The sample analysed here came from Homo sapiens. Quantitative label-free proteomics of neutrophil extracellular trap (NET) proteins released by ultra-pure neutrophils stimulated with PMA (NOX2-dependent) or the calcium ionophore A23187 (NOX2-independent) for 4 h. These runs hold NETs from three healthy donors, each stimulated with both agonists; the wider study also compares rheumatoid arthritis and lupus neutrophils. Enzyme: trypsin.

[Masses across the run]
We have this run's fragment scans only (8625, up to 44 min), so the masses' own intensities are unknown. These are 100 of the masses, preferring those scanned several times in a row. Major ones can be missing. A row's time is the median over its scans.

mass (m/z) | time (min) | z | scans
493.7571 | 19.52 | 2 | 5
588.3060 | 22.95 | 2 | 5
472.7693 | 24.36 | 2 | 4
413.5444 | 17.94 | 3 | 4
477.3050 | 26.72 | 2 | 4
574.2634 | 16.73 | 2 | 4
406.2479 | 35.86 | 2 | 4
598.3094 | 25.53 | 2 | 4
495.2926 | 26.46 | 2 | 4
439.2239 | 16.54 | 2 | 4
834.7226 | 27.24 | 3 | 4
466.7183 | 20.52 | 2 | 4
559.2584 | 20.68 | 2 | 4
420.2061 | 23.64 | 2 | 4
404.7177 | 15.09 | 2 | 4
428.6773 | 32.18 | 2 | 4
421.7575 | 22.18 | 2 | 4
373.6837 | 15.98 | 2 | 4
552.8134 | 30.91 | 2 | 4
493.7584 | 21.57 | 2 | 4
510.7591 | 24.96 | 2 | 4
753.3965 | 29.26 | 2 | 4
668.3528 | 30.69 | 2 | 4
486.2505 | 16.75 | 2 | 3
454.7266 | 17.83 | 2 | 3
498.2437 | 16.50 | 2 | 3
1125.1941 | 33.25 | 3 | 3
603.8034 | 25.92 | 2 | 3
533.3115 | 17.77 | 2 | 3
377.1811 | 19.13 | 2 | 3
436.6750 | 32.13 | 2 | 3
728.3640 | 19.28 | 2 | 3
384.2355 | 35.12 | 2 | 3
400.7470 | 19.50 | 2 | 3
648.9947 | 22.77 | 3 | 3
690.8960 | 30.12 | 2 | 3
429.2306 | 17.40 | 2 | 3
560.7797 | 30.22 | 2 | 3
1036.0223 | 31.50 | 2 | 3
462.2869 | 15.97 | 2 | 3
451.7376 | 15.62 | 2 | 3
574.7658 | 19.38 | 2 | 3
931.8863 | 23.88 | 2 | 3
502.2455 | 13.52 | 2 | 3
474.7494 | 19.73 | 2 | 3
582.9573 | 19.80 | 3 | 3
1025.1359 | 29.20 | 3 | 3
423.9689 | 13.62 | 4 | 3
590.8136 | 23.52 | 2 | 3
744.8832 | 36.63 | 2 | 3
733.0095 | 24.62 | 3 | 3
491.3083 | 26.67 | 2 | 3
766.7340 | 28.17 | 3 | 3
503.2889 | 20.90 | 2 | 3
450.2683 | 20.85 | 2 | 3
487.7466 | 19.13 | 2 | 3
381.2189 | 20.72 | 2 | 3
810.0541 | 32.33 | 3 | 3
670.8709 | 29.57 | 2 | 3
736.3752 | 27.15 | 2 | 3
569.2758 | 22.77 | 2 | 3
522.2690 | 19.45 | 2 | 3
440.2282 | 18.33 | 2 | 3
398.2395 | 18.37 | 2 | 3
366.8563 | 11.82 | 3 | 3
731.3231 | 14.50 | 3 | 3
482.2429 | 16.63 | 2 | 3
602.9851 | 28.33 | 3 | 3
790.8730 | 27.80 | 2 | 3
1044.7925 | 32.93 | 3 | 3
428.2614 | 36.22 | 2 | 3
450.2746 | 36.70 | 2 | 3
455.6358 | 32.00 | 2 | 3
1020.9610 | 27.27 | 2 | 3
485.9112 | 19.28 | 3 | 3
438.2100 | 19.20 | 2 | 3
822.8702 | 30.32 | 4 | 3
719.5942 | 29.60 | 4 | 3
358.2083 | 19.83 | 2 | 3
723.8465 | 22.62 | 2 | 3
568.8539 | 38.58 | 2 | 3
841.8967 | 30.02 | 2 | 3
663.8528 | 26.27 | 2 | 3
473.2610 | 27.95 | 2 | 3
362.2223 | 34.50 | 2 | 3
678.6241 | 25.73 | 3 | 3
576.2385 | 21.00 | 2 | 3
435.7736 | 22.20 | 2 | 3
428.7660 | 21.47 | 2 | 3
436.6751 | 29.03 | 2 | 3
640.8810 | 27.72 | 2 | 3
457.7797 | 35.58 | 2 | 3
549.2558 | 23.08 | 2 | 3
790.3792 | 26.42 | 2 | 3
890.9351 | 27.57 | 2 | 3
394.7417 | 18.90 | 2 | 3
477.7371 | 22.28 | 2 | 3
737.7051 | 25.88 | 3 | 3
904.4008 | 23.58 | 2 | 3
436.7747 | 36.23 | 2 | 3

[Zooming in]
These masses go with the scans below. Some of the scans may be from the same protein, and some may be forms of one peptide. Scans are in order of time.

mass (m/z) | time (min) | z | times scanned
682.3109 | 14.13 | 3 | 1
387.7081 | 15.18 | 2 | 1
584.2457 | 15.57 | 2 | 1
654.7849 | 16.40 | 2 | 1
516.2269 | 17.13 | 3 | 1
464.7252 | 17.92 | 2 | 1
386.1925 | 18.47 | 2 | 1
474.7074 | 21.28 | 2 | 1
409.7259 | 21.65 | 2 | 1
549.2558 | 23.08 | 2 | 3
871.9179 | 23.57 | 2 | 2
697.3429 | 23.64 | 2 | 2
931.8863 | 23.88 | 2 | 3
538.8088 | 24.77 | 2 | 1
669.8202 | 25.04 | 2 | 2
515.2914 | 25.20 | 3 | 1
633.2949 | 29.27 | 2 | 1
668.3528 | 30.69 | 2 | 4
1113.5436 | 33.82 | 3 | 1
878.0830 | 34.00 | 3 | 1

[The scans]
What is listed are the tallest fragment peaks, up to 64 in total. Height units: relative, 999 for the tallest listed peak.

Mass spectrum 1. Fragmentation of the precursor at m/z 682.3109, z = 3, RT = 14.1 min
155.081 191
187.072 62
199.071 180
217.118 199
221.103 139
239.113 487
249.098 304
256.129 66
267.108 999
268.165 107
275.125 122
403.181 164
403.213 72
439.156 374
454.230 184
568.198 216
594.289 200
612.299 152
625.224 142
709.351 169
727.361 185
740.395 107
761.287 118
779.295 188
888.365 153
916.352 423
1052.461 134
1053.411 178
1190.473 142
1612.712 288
Annotation:
217.118	y2
403.181	y4
727.361	y8
267.108	b2
439.156	b4
568.198	b5
625.224	b6
779.295	b8
916.352	b9
1053.411	b10
1190.473	b11
256.129	y3-18
612.299	y7-18
709.351	y8-18
249.098	b2-18
761.287	b8-18
239.113	a2
888.365	a9
155.081	int GP
187.072	int EG
268.165	int PGL
275.125	int HH
454.230	int PGLGE
Putative IDs:
1. HEGDEGPGHHHKPGLGEGTP (secure, 99%)
Source protein: Protein S100-A9 (S100A9, P06702)

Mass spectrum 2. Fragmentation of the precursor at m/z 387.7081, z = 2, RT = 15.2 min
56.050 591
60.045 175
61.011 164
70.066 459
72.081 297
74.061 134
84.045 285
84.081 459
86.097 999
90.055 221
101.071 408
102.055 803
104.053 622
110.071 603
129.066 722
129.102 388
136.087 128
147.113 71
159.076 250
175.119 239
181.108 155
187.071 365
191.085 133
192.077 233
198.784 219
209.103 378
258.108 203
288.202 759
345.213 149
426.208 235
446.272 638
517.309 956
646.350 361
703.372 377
Annotation:
175.119	y1
288.202	y2
517.309	y4
646.350	y5
129.066	b2
258.108	b3
101.071	a2
74.061	imm T
84.045	imm E-18
86.097	imm L/I
102.055	imm E
Putative IDs:
1. GAEQTLR (uncertain, 60%)
Source protein: Ciliary rootlet coiled-coil protein 2 (CROCC2, H7BZ55), if the peptide is right

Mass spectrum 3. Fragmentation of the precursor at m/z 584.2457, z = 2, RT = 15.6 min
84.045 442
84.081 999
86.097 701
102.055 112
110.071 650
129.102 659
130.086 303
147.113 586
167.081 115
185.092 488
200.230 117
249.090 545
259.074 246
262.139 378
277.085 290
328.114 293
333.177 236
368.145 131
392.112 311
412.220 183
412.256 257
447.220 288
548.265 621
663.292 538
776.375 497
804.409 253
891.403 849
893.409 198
Annotation:
147.113	y1
262.139	y2
333.177	y3
447.220	y4
548.265	y5
663.292	y6
776.375	y7
891.403	y8
277.085	b2
392.112	b3
129.102	y1-18
130.086	y1-17
259.074	b2-18
328.114	b3-64
249.090	a2
84.045	imm E-18
84.081	imm K-17
86.097	imm L/I
102.055	imm E
Putative IDs:
1. M[+15.9949]EDLDTNADK (secure, 99%)
Source protein: Protein S100-A9 (S100A9, P06702)

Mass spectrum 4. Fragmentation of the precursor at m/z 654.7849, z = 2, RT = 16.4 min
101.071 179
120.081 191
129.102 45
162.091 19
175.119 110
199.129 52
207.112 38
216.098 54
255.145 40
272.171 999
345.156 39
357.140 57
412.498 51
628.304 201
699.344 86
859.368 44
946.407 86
Annotation:
175.119	y1
272.171	y2
628.304	y6
699.344	y7
859.368	y8
946.407	y9
255.145	y2-17
345.156	b3-18
207.112	a2
216.098	int SQ
357.140	int PGSD
101.071	imm Q
120.081	imm F
Putative IDs:
1. FSQSC[+57.0215]APGSDPR (secure, 99%)
Source protein: Lactotransferrin (LTF, P02788)

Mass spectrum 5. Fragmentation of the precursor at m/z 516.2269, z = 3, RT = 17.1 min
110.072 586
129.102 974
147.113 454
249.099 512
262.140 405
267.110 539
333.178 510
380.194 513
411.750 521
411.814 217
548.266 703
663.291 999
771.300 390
Relative to scan 3, this peptide measures about 379.18 Da heavier. Shared peaks include scan 3's y1, y2, y3, y5 and y6. Moved by the same mass: that scan's b3 to 771.300 (b6 here).
Annotation:
147.113	y1
262.140	y2
333.178	y3
548.266	y5
663.291	y6
267.110	b2
380.194	b3
771.300	b6
129.102	y1-18
249.099	b2-18
110.072	imm H
Putative IDs:
1. EHIM[+15.9949]EDLDTNADK (secure, 99%)
Source protein: Protein S100-A9 (S100A9, P06702)

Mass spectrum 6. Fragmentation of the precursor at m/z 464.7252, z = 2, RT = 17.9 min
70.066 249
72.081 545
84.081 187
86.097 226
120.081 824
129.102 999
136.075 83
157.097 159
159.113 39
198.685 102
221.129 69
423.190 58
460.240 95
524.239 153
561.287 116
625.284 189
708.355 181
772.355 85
Annotation:
423.190	y3
524.239	y4
625.284	y5
772.355	y6
157.097	b2
460.240	y4-64
561.287	y5-64
708.355	y6-64
129.102	a2
72.081	imm V
84.081	imm K-17
120.081	imm F
Putative IDs:
1. GVFTTM[+15.9949]EK (secure, 99%)
Source protein: Glyceraldehyde-3-phosphate dehydrogenase (GAPDH, P04406)

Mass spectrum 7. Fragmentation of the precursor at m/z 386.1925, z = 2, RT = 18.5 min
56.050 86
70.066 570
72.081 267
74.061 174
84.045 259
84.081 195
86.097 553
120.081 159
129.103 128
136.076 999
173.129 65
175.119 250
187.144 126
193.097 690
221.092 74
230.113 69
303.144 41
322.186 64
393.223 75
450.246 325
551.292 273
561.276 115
Annotation:
175.119	y1
322.186	y2
393.223	y3
450.246	y4
551.292	y5
221.092	b2
193.097	a2
230.113	int TGA
74.061	imm T
120.081	imm F
136.076	imm Y
Putative IDs:
1. GYTGAFR (secure, 99%)
Source protein: Lactotransferrin (LTF, P02788) (or a close relative)

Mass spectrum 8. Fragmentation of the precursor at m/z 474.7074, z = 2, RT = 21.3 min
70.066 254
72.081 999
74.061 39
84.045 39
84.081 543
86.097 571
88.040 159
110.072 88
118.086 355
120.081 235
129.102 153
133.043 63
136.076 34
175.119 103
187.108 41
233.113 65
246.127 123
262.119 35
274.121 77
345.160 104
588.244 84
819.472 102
Annotation:
118.086	y1
233.113	y2
274.121	b2
345.160	b3
588.244	b5
133.043	a1
246.127	a2
72.081	imm V
84.045	imm E-18
86.097	imm L/I
88.040	imm D
Putative IDs:
1. C[+57.0215]LAENAGDV (secure, 99%)
Source protein: Lactotransferrin (LTF, P02788)

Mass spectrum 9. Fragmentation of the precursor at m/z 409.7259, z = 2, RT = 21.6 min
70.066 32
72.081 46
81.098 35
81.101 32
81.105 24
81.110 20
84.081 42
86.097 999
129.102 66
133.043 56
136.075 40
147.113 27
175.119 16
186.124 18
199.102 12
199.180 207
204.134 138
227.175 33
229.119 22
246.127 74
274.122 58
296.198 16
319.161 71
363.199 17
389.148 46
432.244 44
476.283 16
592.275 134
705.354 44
Annotation:
147.113	y1
204.134	y2
319.161	y3
432.244	y4
592.275	y5
705.354	y6
227.175	b2
129.102	y1-18
186.124	y2-18
199.180	a2
229.119	int LD
246.127	int LC[+57.0215]-28
274.122	int LC[+57.0215]
389.148	int C[+57.0215]LD
84.081	imm K-17
86.097	imm L/I
133.043	imm C(cam)
Putative IDs:
1. LLC[+57.0215]LDGK (secure, 99%)
Source protein: Lactotransferrin (LTF, P02788)

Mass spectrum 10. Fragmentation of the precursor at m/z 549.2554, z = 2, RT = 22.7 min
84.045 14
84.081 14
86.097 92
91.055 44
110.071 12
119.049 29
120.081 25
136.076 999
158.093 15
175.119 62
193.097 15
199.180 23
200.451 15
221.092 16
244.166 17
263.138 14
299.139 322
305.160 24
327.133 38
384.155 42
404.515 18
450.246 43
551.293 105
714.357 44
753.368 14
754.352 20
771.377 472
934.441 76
Compared with scan 7, this peptide measures about 326.13 Da heavier. The peaks in common include that scan's y1, y4 and y5.
Annotation:
175.119	y1
450.246	y4
551.293	y5
714.357	y6
771.377	y7
934.441	y8
327.133	b2
384.155	b3
158.093	y1-17
305.160	y2-17
753.368	y7-18
754.352	y7-17
299.139	a2
193.097	int YG-28
221.092	int YG
120.081	imm F
136.076	imm Y
Putative IDs:
1. YYGYTGAFR (secure, 99%)
Source protein: Lactotransferrin (LTF, P02788) (or a close relative)

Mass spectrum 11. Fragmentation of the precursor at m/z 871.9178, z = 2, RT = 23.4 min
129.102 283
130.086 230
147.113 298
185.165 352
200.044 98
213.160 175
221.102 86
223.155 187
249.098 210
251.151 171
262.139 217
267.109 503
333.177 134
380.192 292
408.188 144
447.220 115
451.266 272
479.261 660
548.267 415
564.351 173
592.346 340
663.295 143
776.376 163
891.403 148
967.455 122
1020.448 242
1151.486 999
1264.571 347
Against scan 5, this peptide measures about 196.16 Da heavier. Recurring here: scan 5's y1, y2, y3, y5 and y6. Shifted by that mass: scan 5's b6 to 967.455 (b8 here).
Annotation:
147.113	y1
262.139	y2
333.177	y3
447.220	y4
548.267	y5
663.295	y6
776.376	y7
891.403	y8
1020.448	y9
1151.486	y10
1264.571	y11
213.160	b2
479.261	b4
592.346	b5
967.455	b8
129.102	y1-18
130.086	y1-17
185.165	a2
451.266	a4
564.351	a5
223.155	int HI-28
249.098	int EH-18
251.151	int HI
267.109	int EH
380.192	int IEH
Putative IDs:
1. VIEHIMEDLDTNADK (secure, 99%)
Source protein: Protein S100-A9 (S100A9, P06702)

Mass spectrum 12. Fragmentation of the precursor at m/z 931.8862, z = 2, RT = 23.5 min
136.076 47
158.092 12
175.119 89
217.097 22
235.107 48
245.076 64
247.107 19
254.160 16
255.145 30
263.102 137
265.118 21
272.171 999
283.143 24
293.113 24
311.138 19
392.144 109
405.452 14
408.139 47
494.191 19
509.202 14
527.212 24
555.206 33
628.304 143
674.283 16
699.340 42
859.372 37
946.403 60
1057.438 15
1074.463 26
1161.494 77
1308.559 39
Relative to scan 4, the neutral mass is about 554.20 Da heavier. The peaks in common include that scan's y1, y2, y6, y7, y8 and y9.
Annotation:
175.119	y1
272.171	y2
628.304	y6
699.340	y7
859.372	y8
946.403	y9
1074.463	y10
1161.494	y11
1308.559	y12
263.102	b2
392.144	b3
555.206	b4
158.092	y1-17
254.160	y2-18
255.145	y2-17
1057.438	y10-17
235.107	a2
527.212	a4
245.076	int DE
265.118	int EY-28
283.143	int YF-28
293.113	int EY
311.138	int YF
408.139	int DEY
136.076	imm Y
Putative IDs:
1. FDEYFSQSC[+57.0215]APGSDPR (secure, 99%)
Source protein: Lactotransferrin (LTF, P02788)

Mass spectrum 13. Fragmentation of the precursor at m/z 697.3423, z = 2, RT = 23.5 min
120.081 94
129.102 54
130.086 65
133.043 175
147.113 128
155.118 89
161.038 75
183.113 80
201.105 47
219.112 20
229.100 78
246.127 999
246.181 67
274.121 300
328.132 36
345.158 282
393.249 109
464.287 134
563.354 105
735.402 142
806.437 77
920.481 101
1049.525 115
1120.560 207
Against scan 8, the neutral mass is about 445.27 Da heavier. Recurring here: scan 8's b2 and b3. Shifted by that mass: scan 8's y1 to 563.354 (y5 here).
Annotation:
147.113	y1
246.181	y2
393.249	y3
464.287	y4
563.354	y5
735.402	y7
806.437	y8
920.481	y9
1049.525	y10
1120.560	y11
274.121	b2
345.158	b3
129.102	y1-18
130.086	y1-17
133.043	a1
246.127	a2
219.112	int AF
120.081	imm F
Putative IDs:
1. C[+57.0215]LAENAGDVAFVK (secure, 99%)
Source protein: Lactotransferrin (LTF, P02788)

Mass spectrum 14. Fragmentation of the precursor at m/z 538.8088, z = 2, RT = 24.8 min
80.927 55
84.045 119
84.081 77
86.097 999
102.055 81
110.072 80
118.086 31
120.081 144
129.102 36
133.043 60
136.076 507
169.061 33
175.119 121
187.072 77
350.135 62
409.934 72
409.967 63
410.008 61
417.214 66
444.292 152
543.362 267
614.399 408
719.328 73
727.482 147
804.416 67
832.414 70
Annotation:
175.119	y1
444.292	y4
543.362	y5
614.399	y6
727.482	y7
187.072	b2
350.135	b3
169.061	b2-18
102.055	a1
84.045	imm E-18
86.097	imm L/I
136.076	imm Y
Putative IDs:
1. EGYLAVAVVR (secure, 99%)
Source protein: Lactotransferrin (LTF, P02788)

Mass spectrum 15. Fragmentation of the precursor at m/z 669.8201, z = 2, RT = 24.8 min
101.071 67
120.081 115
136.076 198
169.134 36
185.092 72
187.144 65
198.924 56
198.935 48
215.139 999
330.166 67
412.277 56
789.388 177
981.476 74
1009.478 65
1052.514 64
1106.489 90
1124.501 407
Annotation: -
Putative IDs: none found

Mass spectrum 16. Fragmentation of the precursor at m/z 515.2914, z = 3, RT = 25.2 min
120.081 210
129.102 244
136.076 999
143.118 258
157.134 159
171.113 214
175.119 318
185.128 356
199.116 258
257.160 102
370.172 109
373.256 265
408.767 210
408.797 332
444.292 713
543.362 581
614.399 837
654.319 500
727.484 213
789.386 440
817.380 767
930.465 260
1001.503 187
Compared with scan 14, this peptide measures about 467.25 Da heavier. Shared peaks include that scan's y1, y4, y5, y6 and y7. Shifted by that mass: scan 14's b2 to 654.319 (b6 here), b3 to 817.380 (b7 here).
Annotation:
175.119	y1
373.256	y3
444.292	y4
543.362	y5
614.399	y6
727.484	y7
654.319	b6
817.380	b7
930.465	b8
1001.503	b9
257.160	y2-17
789.386	a7
143.118	int AV-28
157.134	int LA-28
171.113	int AV
185.128	int LA
136.076	imm Y
Putative IDs:
1. DRPVEGYLAVAVVR (secure, 99%)
Source protein: Lactotransferrin (LTF, P02788)

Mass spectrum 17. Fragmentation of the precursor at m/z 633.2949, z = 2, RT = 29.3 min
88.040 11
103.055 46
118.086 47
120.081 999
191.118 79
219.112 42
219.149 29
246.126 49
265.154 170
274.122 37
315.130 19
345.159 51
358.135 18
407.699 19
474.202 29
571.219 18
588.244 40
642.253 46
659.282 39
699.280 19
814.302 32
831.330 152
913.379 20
Relative to scan 13, the neutral mass is about 128.09 Da lighter. Recurring here: scan 13's b2 and b3. Shifted by that mass: scan 13's y2 to 118.086 (y1 here), y3 to 265.154 (y2 here).
Annotation:
118.086	y1
265.154	y2
274.122	b2
345.159	b3
474.202	b4
588.244	b5
659.282	b6
831.330	b8
571.219	b5-17
642.253	b6-17
699.280	b7-17
814.302	b8-17
913.379	b9-17
246.126	a2
191.118	int AF-28
219.112	int AF
315.130	int AEN
358.135	int NAGD
88.040	imm D
120.081	imm F
Putative IDs:
1. C[+57.0215]LAENAGDVAFV (secure, 99%)
Source protein: Lactotransferrin (LTF, P02788)

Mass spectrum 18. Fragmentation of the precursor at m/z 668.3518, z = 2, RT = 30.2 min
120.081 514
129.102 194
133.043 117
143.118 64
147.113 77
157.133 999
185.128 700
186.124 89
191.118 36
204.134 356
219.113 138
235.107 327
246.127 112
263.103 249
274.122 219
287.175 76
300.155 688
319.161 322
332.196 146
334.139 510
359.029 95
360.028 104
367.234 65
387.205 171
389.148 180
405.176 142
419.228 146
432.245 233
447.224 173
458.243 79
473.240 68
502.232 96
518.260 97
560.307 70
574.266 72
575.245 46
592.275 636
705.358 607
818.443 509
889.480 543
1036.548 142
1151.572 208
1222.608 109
Against scan 9, the neutral mass is about 517.25 Da heavier. Recurring here: that scan's y1, y2, y3, y4, y5 and y6.
Annotation:
147.113	y1
204.134	y2
319.161	y3
432.245	y4
592.275	y5
705.358	y6
818.443	y7
889.480	y8
1036.548	y9
1151.572	y10
1222.608	y11
185.128	b2
300.155	b3
447.224	b4
518.260	b5
129.102	y1-18
186.124	y2-18
574.266	y5-18
575.245	y5-17
157.133	a2
419.228	a4
191.118	int FA-28
219.113	int FA
235.107	int DF-28
246.127	int LC[+57.0215]-28
263.103	int DF
274.122	int LC[+57.0215]
332.196	int FAL
334.139	int ADF
387.205	int LLC[+57.0215]
389.148	int C[+57.0215]LD
405.176	int ADFA
458.243	int ALLC[+57.0215]
502.232	int LC[+57.0215]LD
120.081	imm F
133.043	imm C(cam)
Putative IDs:
1. LADFALLC[+57.0215]LDGK (secure, 99%)
Source protein: Lactotransferrin (LTF, P02788)

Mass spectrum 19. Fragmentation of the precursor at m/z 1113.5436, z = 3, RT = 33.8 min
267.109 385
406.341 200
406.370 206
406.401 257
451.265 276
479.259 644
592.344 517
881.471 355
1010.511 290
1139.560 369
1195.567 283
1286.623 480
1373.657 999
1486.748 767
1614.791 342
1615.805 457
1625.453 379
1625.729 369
Annotation:
881.471	y7
1010.511	y8
1139.560	y9
1286.623	y10
1373.657	y11
1486.748	y12
1614.791	y13
479.259	b4
592.344	b5
1195.567	b10
451.265	a4
267.109	int EH
1615.805	y13 iso1
Putative IDs:
1. VIEHIMEDLDTNADKQLSFEEFIMLMAR (probable, 90%)
Source protein: Protein S100-A9 (S100A9, P06702)

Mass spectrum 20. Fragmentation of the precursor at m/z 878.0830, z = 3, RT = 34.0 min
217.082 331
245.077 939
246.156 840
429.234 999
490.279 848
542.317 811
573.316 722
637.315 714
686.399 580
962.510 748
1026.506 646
Annotation:
246.156	y2
490.279	y4
637.315	y5
1026.506	y8
245.077	b2
573.316	y5-64
686.399	y6-64
962.510	y8-64
217.082	a2
Putative IDs:
1. EDLDTNADKQLSFEEFIM[+15.9949]LMAR (uncertain, 55%)
Source protein: Protein S100-A9 (S100A9, P06702), if the peptide is right

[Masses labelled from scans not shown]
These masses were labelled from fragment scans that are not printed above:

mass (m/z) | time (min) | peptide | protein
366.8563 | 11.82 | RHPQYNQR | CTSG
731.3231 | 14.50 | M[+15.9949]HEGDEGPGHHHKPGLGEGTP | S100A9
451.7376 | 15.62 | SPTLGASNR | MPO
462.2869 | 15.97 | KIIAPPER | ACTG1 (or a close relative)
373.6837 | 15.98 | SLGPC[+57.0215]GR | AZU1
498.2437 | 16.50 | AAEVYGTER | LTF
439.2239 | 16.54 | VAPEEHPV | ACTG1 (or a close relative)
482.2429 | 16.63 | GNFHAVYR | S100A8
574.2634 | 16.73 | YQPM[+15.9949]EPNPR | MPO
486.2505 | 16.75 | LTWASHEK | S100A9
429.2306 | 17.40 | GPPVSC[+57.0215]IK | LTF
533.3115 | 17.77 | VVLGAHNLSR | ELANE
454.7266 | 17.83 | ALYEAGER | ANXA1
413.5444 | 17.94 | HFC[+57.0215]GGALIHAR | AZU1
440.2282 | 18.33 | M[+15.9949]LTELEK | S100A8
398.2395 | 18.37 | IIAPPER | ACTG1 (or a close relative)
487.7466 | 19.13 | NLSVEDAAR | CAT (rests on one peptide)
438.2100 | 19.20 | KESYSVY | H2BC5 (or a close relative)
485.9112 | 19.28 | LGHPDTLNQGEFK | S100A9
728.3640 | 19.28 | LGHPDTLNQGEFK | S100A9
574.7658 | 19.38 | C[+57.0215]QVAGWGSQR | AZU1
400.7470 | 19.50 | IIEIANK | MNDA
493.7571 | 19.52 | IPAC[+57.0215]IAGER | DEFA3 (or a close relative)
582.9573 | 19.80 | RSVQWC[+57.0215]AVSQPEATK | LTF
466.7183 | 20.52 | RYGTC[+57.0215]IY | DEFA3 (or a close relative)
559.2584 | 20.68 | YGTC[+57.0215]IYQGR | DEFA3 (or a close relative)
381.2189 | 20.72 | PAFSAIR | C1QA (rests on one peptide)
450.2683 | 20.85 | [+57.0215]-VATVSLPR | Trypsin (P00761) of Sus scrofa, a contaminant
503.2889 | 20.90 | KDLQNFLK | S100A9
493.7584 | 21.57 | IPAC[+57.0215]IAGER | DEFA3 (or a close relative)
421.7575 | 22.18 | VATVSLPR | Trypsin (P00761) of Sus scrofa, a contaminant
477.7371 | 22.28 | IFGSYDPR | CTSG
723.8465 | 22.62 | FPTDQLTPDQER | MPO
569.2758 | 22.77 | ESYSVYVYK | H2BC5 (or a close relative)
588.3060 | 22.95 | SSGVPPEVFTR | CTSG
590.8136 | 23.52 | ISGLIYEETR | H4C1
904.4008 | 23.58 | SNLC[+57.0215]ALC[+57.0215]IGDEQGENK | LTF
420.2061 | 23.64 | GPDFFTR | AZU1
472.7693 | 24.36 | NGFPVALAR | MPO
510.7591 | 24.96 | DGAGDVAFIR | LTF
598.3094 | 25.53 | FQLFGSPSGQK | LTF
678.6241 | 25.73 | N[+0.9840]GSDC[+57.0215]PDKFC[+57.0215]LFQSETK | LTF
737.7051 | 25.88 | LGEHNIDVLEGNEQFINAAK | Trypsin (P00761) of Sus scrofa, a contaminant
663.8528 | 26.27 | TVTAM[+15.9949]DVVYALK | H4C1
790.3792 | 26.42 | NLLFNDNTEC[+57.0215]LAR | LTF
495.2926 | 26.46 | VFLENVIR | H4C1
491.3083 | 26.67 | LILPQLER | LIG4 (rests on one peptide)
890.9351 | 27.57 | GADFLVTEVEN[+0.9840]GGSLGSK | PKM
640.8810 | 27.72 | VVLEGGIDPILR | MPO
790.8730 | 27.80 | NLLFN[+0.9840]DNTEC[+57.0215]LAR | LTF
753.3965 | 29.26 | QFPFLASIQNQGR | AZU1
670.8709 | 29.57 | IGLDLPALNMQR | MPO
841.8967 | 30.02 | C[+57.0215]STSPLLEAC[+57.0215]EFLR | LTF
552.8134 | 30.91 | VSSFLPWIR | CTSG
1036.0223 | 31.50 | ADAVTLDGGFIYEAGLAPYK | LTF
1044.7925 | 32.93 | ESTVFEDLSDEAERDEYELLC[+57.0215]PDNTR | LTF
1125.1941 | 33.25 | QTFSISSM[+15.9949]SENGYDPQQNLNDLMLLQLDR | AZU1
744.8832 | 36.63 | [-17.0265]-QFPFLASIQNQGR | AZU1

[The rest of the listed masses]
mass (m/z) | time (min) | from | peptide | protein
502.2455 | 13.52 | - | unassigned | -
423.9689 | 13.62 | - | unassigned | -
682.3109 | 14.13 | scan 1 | HEGDEGPGHHHKPGLGEGTP | S100A9
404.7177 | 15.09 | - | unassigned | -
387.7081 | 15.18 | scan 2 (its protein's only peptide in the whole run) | GAEQTLR (uncertain) | CROCC2, if the peptide is right (rests on one peptide)
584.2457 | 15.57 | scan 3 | M[+15.9949]EDLDTNADK | S100A9
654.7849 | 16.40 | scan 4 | FSQSC[+57.0215]APGSDPR | LTF
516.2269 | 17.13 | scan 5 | EHIM[+15.9949]EDLDTNADK | S100A9
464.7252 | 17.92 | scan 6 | GVFTTM[+15.9949]EK | GAPDH
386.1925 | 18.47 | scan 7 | GYTGAFR | LTF (or a close relative)
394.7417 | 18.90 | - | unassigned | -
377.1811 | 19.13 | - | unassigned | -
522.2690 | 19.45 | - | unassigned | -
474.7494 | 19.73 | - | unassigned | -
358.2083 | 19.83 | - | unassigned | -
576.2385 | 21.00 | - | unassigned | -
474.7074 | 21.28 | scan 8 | C[+57.0215]LAENAGDV | LTF
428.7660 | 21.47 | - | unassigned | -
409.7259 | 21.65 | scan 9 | LLC[+57.0215]LDGK | LTF
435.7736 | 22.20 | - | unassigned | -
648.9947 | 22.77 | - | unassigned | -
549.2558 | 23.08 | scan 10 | YYGYTGAFR | LTF (or a close relative)
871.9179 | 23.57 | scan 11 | VIEHIMEDLDTNADK | S100A9
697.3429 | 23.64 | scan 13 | C[+57.0215]LAENAGDVAFVK | LTF
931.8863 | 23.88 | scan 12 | FDEYFSQSC[+57.0215]APGSDPR | LTF
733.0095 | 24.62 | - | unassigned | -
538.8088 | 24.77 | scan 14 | EGYLAVAVVR | LTF
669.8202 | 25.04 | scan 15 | unassigned | -
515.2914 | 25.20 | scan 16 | DRPVEGYLAVAVVR | LTF
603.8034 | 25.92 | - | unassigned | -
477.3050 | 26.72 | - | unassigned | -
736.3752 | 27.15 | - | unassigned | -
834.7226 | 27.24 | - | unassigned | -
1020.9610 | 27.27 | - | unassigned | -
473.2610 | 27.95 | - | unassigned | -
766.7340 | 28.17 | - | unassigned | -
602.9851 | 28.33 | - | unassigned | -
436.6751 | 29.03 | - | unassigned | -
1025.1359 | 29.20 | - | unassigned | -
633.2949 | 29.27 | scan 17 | C[+57.0215]LAENAGDVAFV | LTF
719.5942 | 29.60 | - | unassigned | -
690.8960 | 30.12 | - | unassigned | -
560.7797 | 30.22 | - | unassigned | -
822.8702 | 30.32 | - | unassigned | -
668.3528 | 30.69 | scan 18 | LADFALLC[+57.0215]LDGK | LTF
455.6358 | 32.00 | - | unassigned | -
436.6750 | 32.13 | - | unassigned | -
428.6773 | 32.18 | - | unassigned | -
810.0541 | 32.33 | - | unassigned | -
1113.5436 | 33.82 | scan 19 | VIEHIMEDLDTNADKQLSFEEFIMLMAR | S100A9
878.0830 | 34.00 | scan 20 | EDLDTNADKQLSFEEFIM[+15.9949]LMAR (uncertain) | S100A9, if the peptide is right
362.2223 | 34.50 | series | probably a PEG-type polymer or detergent, in a series 44.026 Da apart in neutral mass | -
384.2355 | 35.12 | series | probably a PEG-type polymer or detergent, in a series 44.026 Da apart in neutral mass | -
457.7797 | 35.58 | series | probably a PEG-type polymer or detergent, in a series 44.026 Da apart in neutral mass | -
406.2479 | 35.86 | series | probably a PEG-type polymer or detergent, in a series 44.026 Da apart in neutral mass | -
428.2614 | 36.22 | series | probably a PEG-type polymer or detergent, in a series 44.026 Da apart in neutral mass | -
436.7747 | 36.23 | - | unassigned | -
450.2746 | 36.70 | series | probably a PEG-type polymer or detergent, in a series 44.026 Da apart in neutral mass | -
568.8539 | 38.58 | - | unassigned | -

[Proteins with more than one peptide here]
- Scans 1, 3, 5, 11 and 19: 5 peptides of Protein S100-A9 (S100A9, P06702). These scans cover residues 58-85 and 95-114 of its 114 residues. Scan 20 may belong here too.
- Scans 4, 7, 8, 9, 10, 12, 13, 14, 16, 17 and 18: 11 peptides of Lactotransferrin (LTF, P02788). These scans cover residues 448-461, 504-519, 544-565 and 587-598 of its 710 residues. 2 of the peptides could also come from a close relative.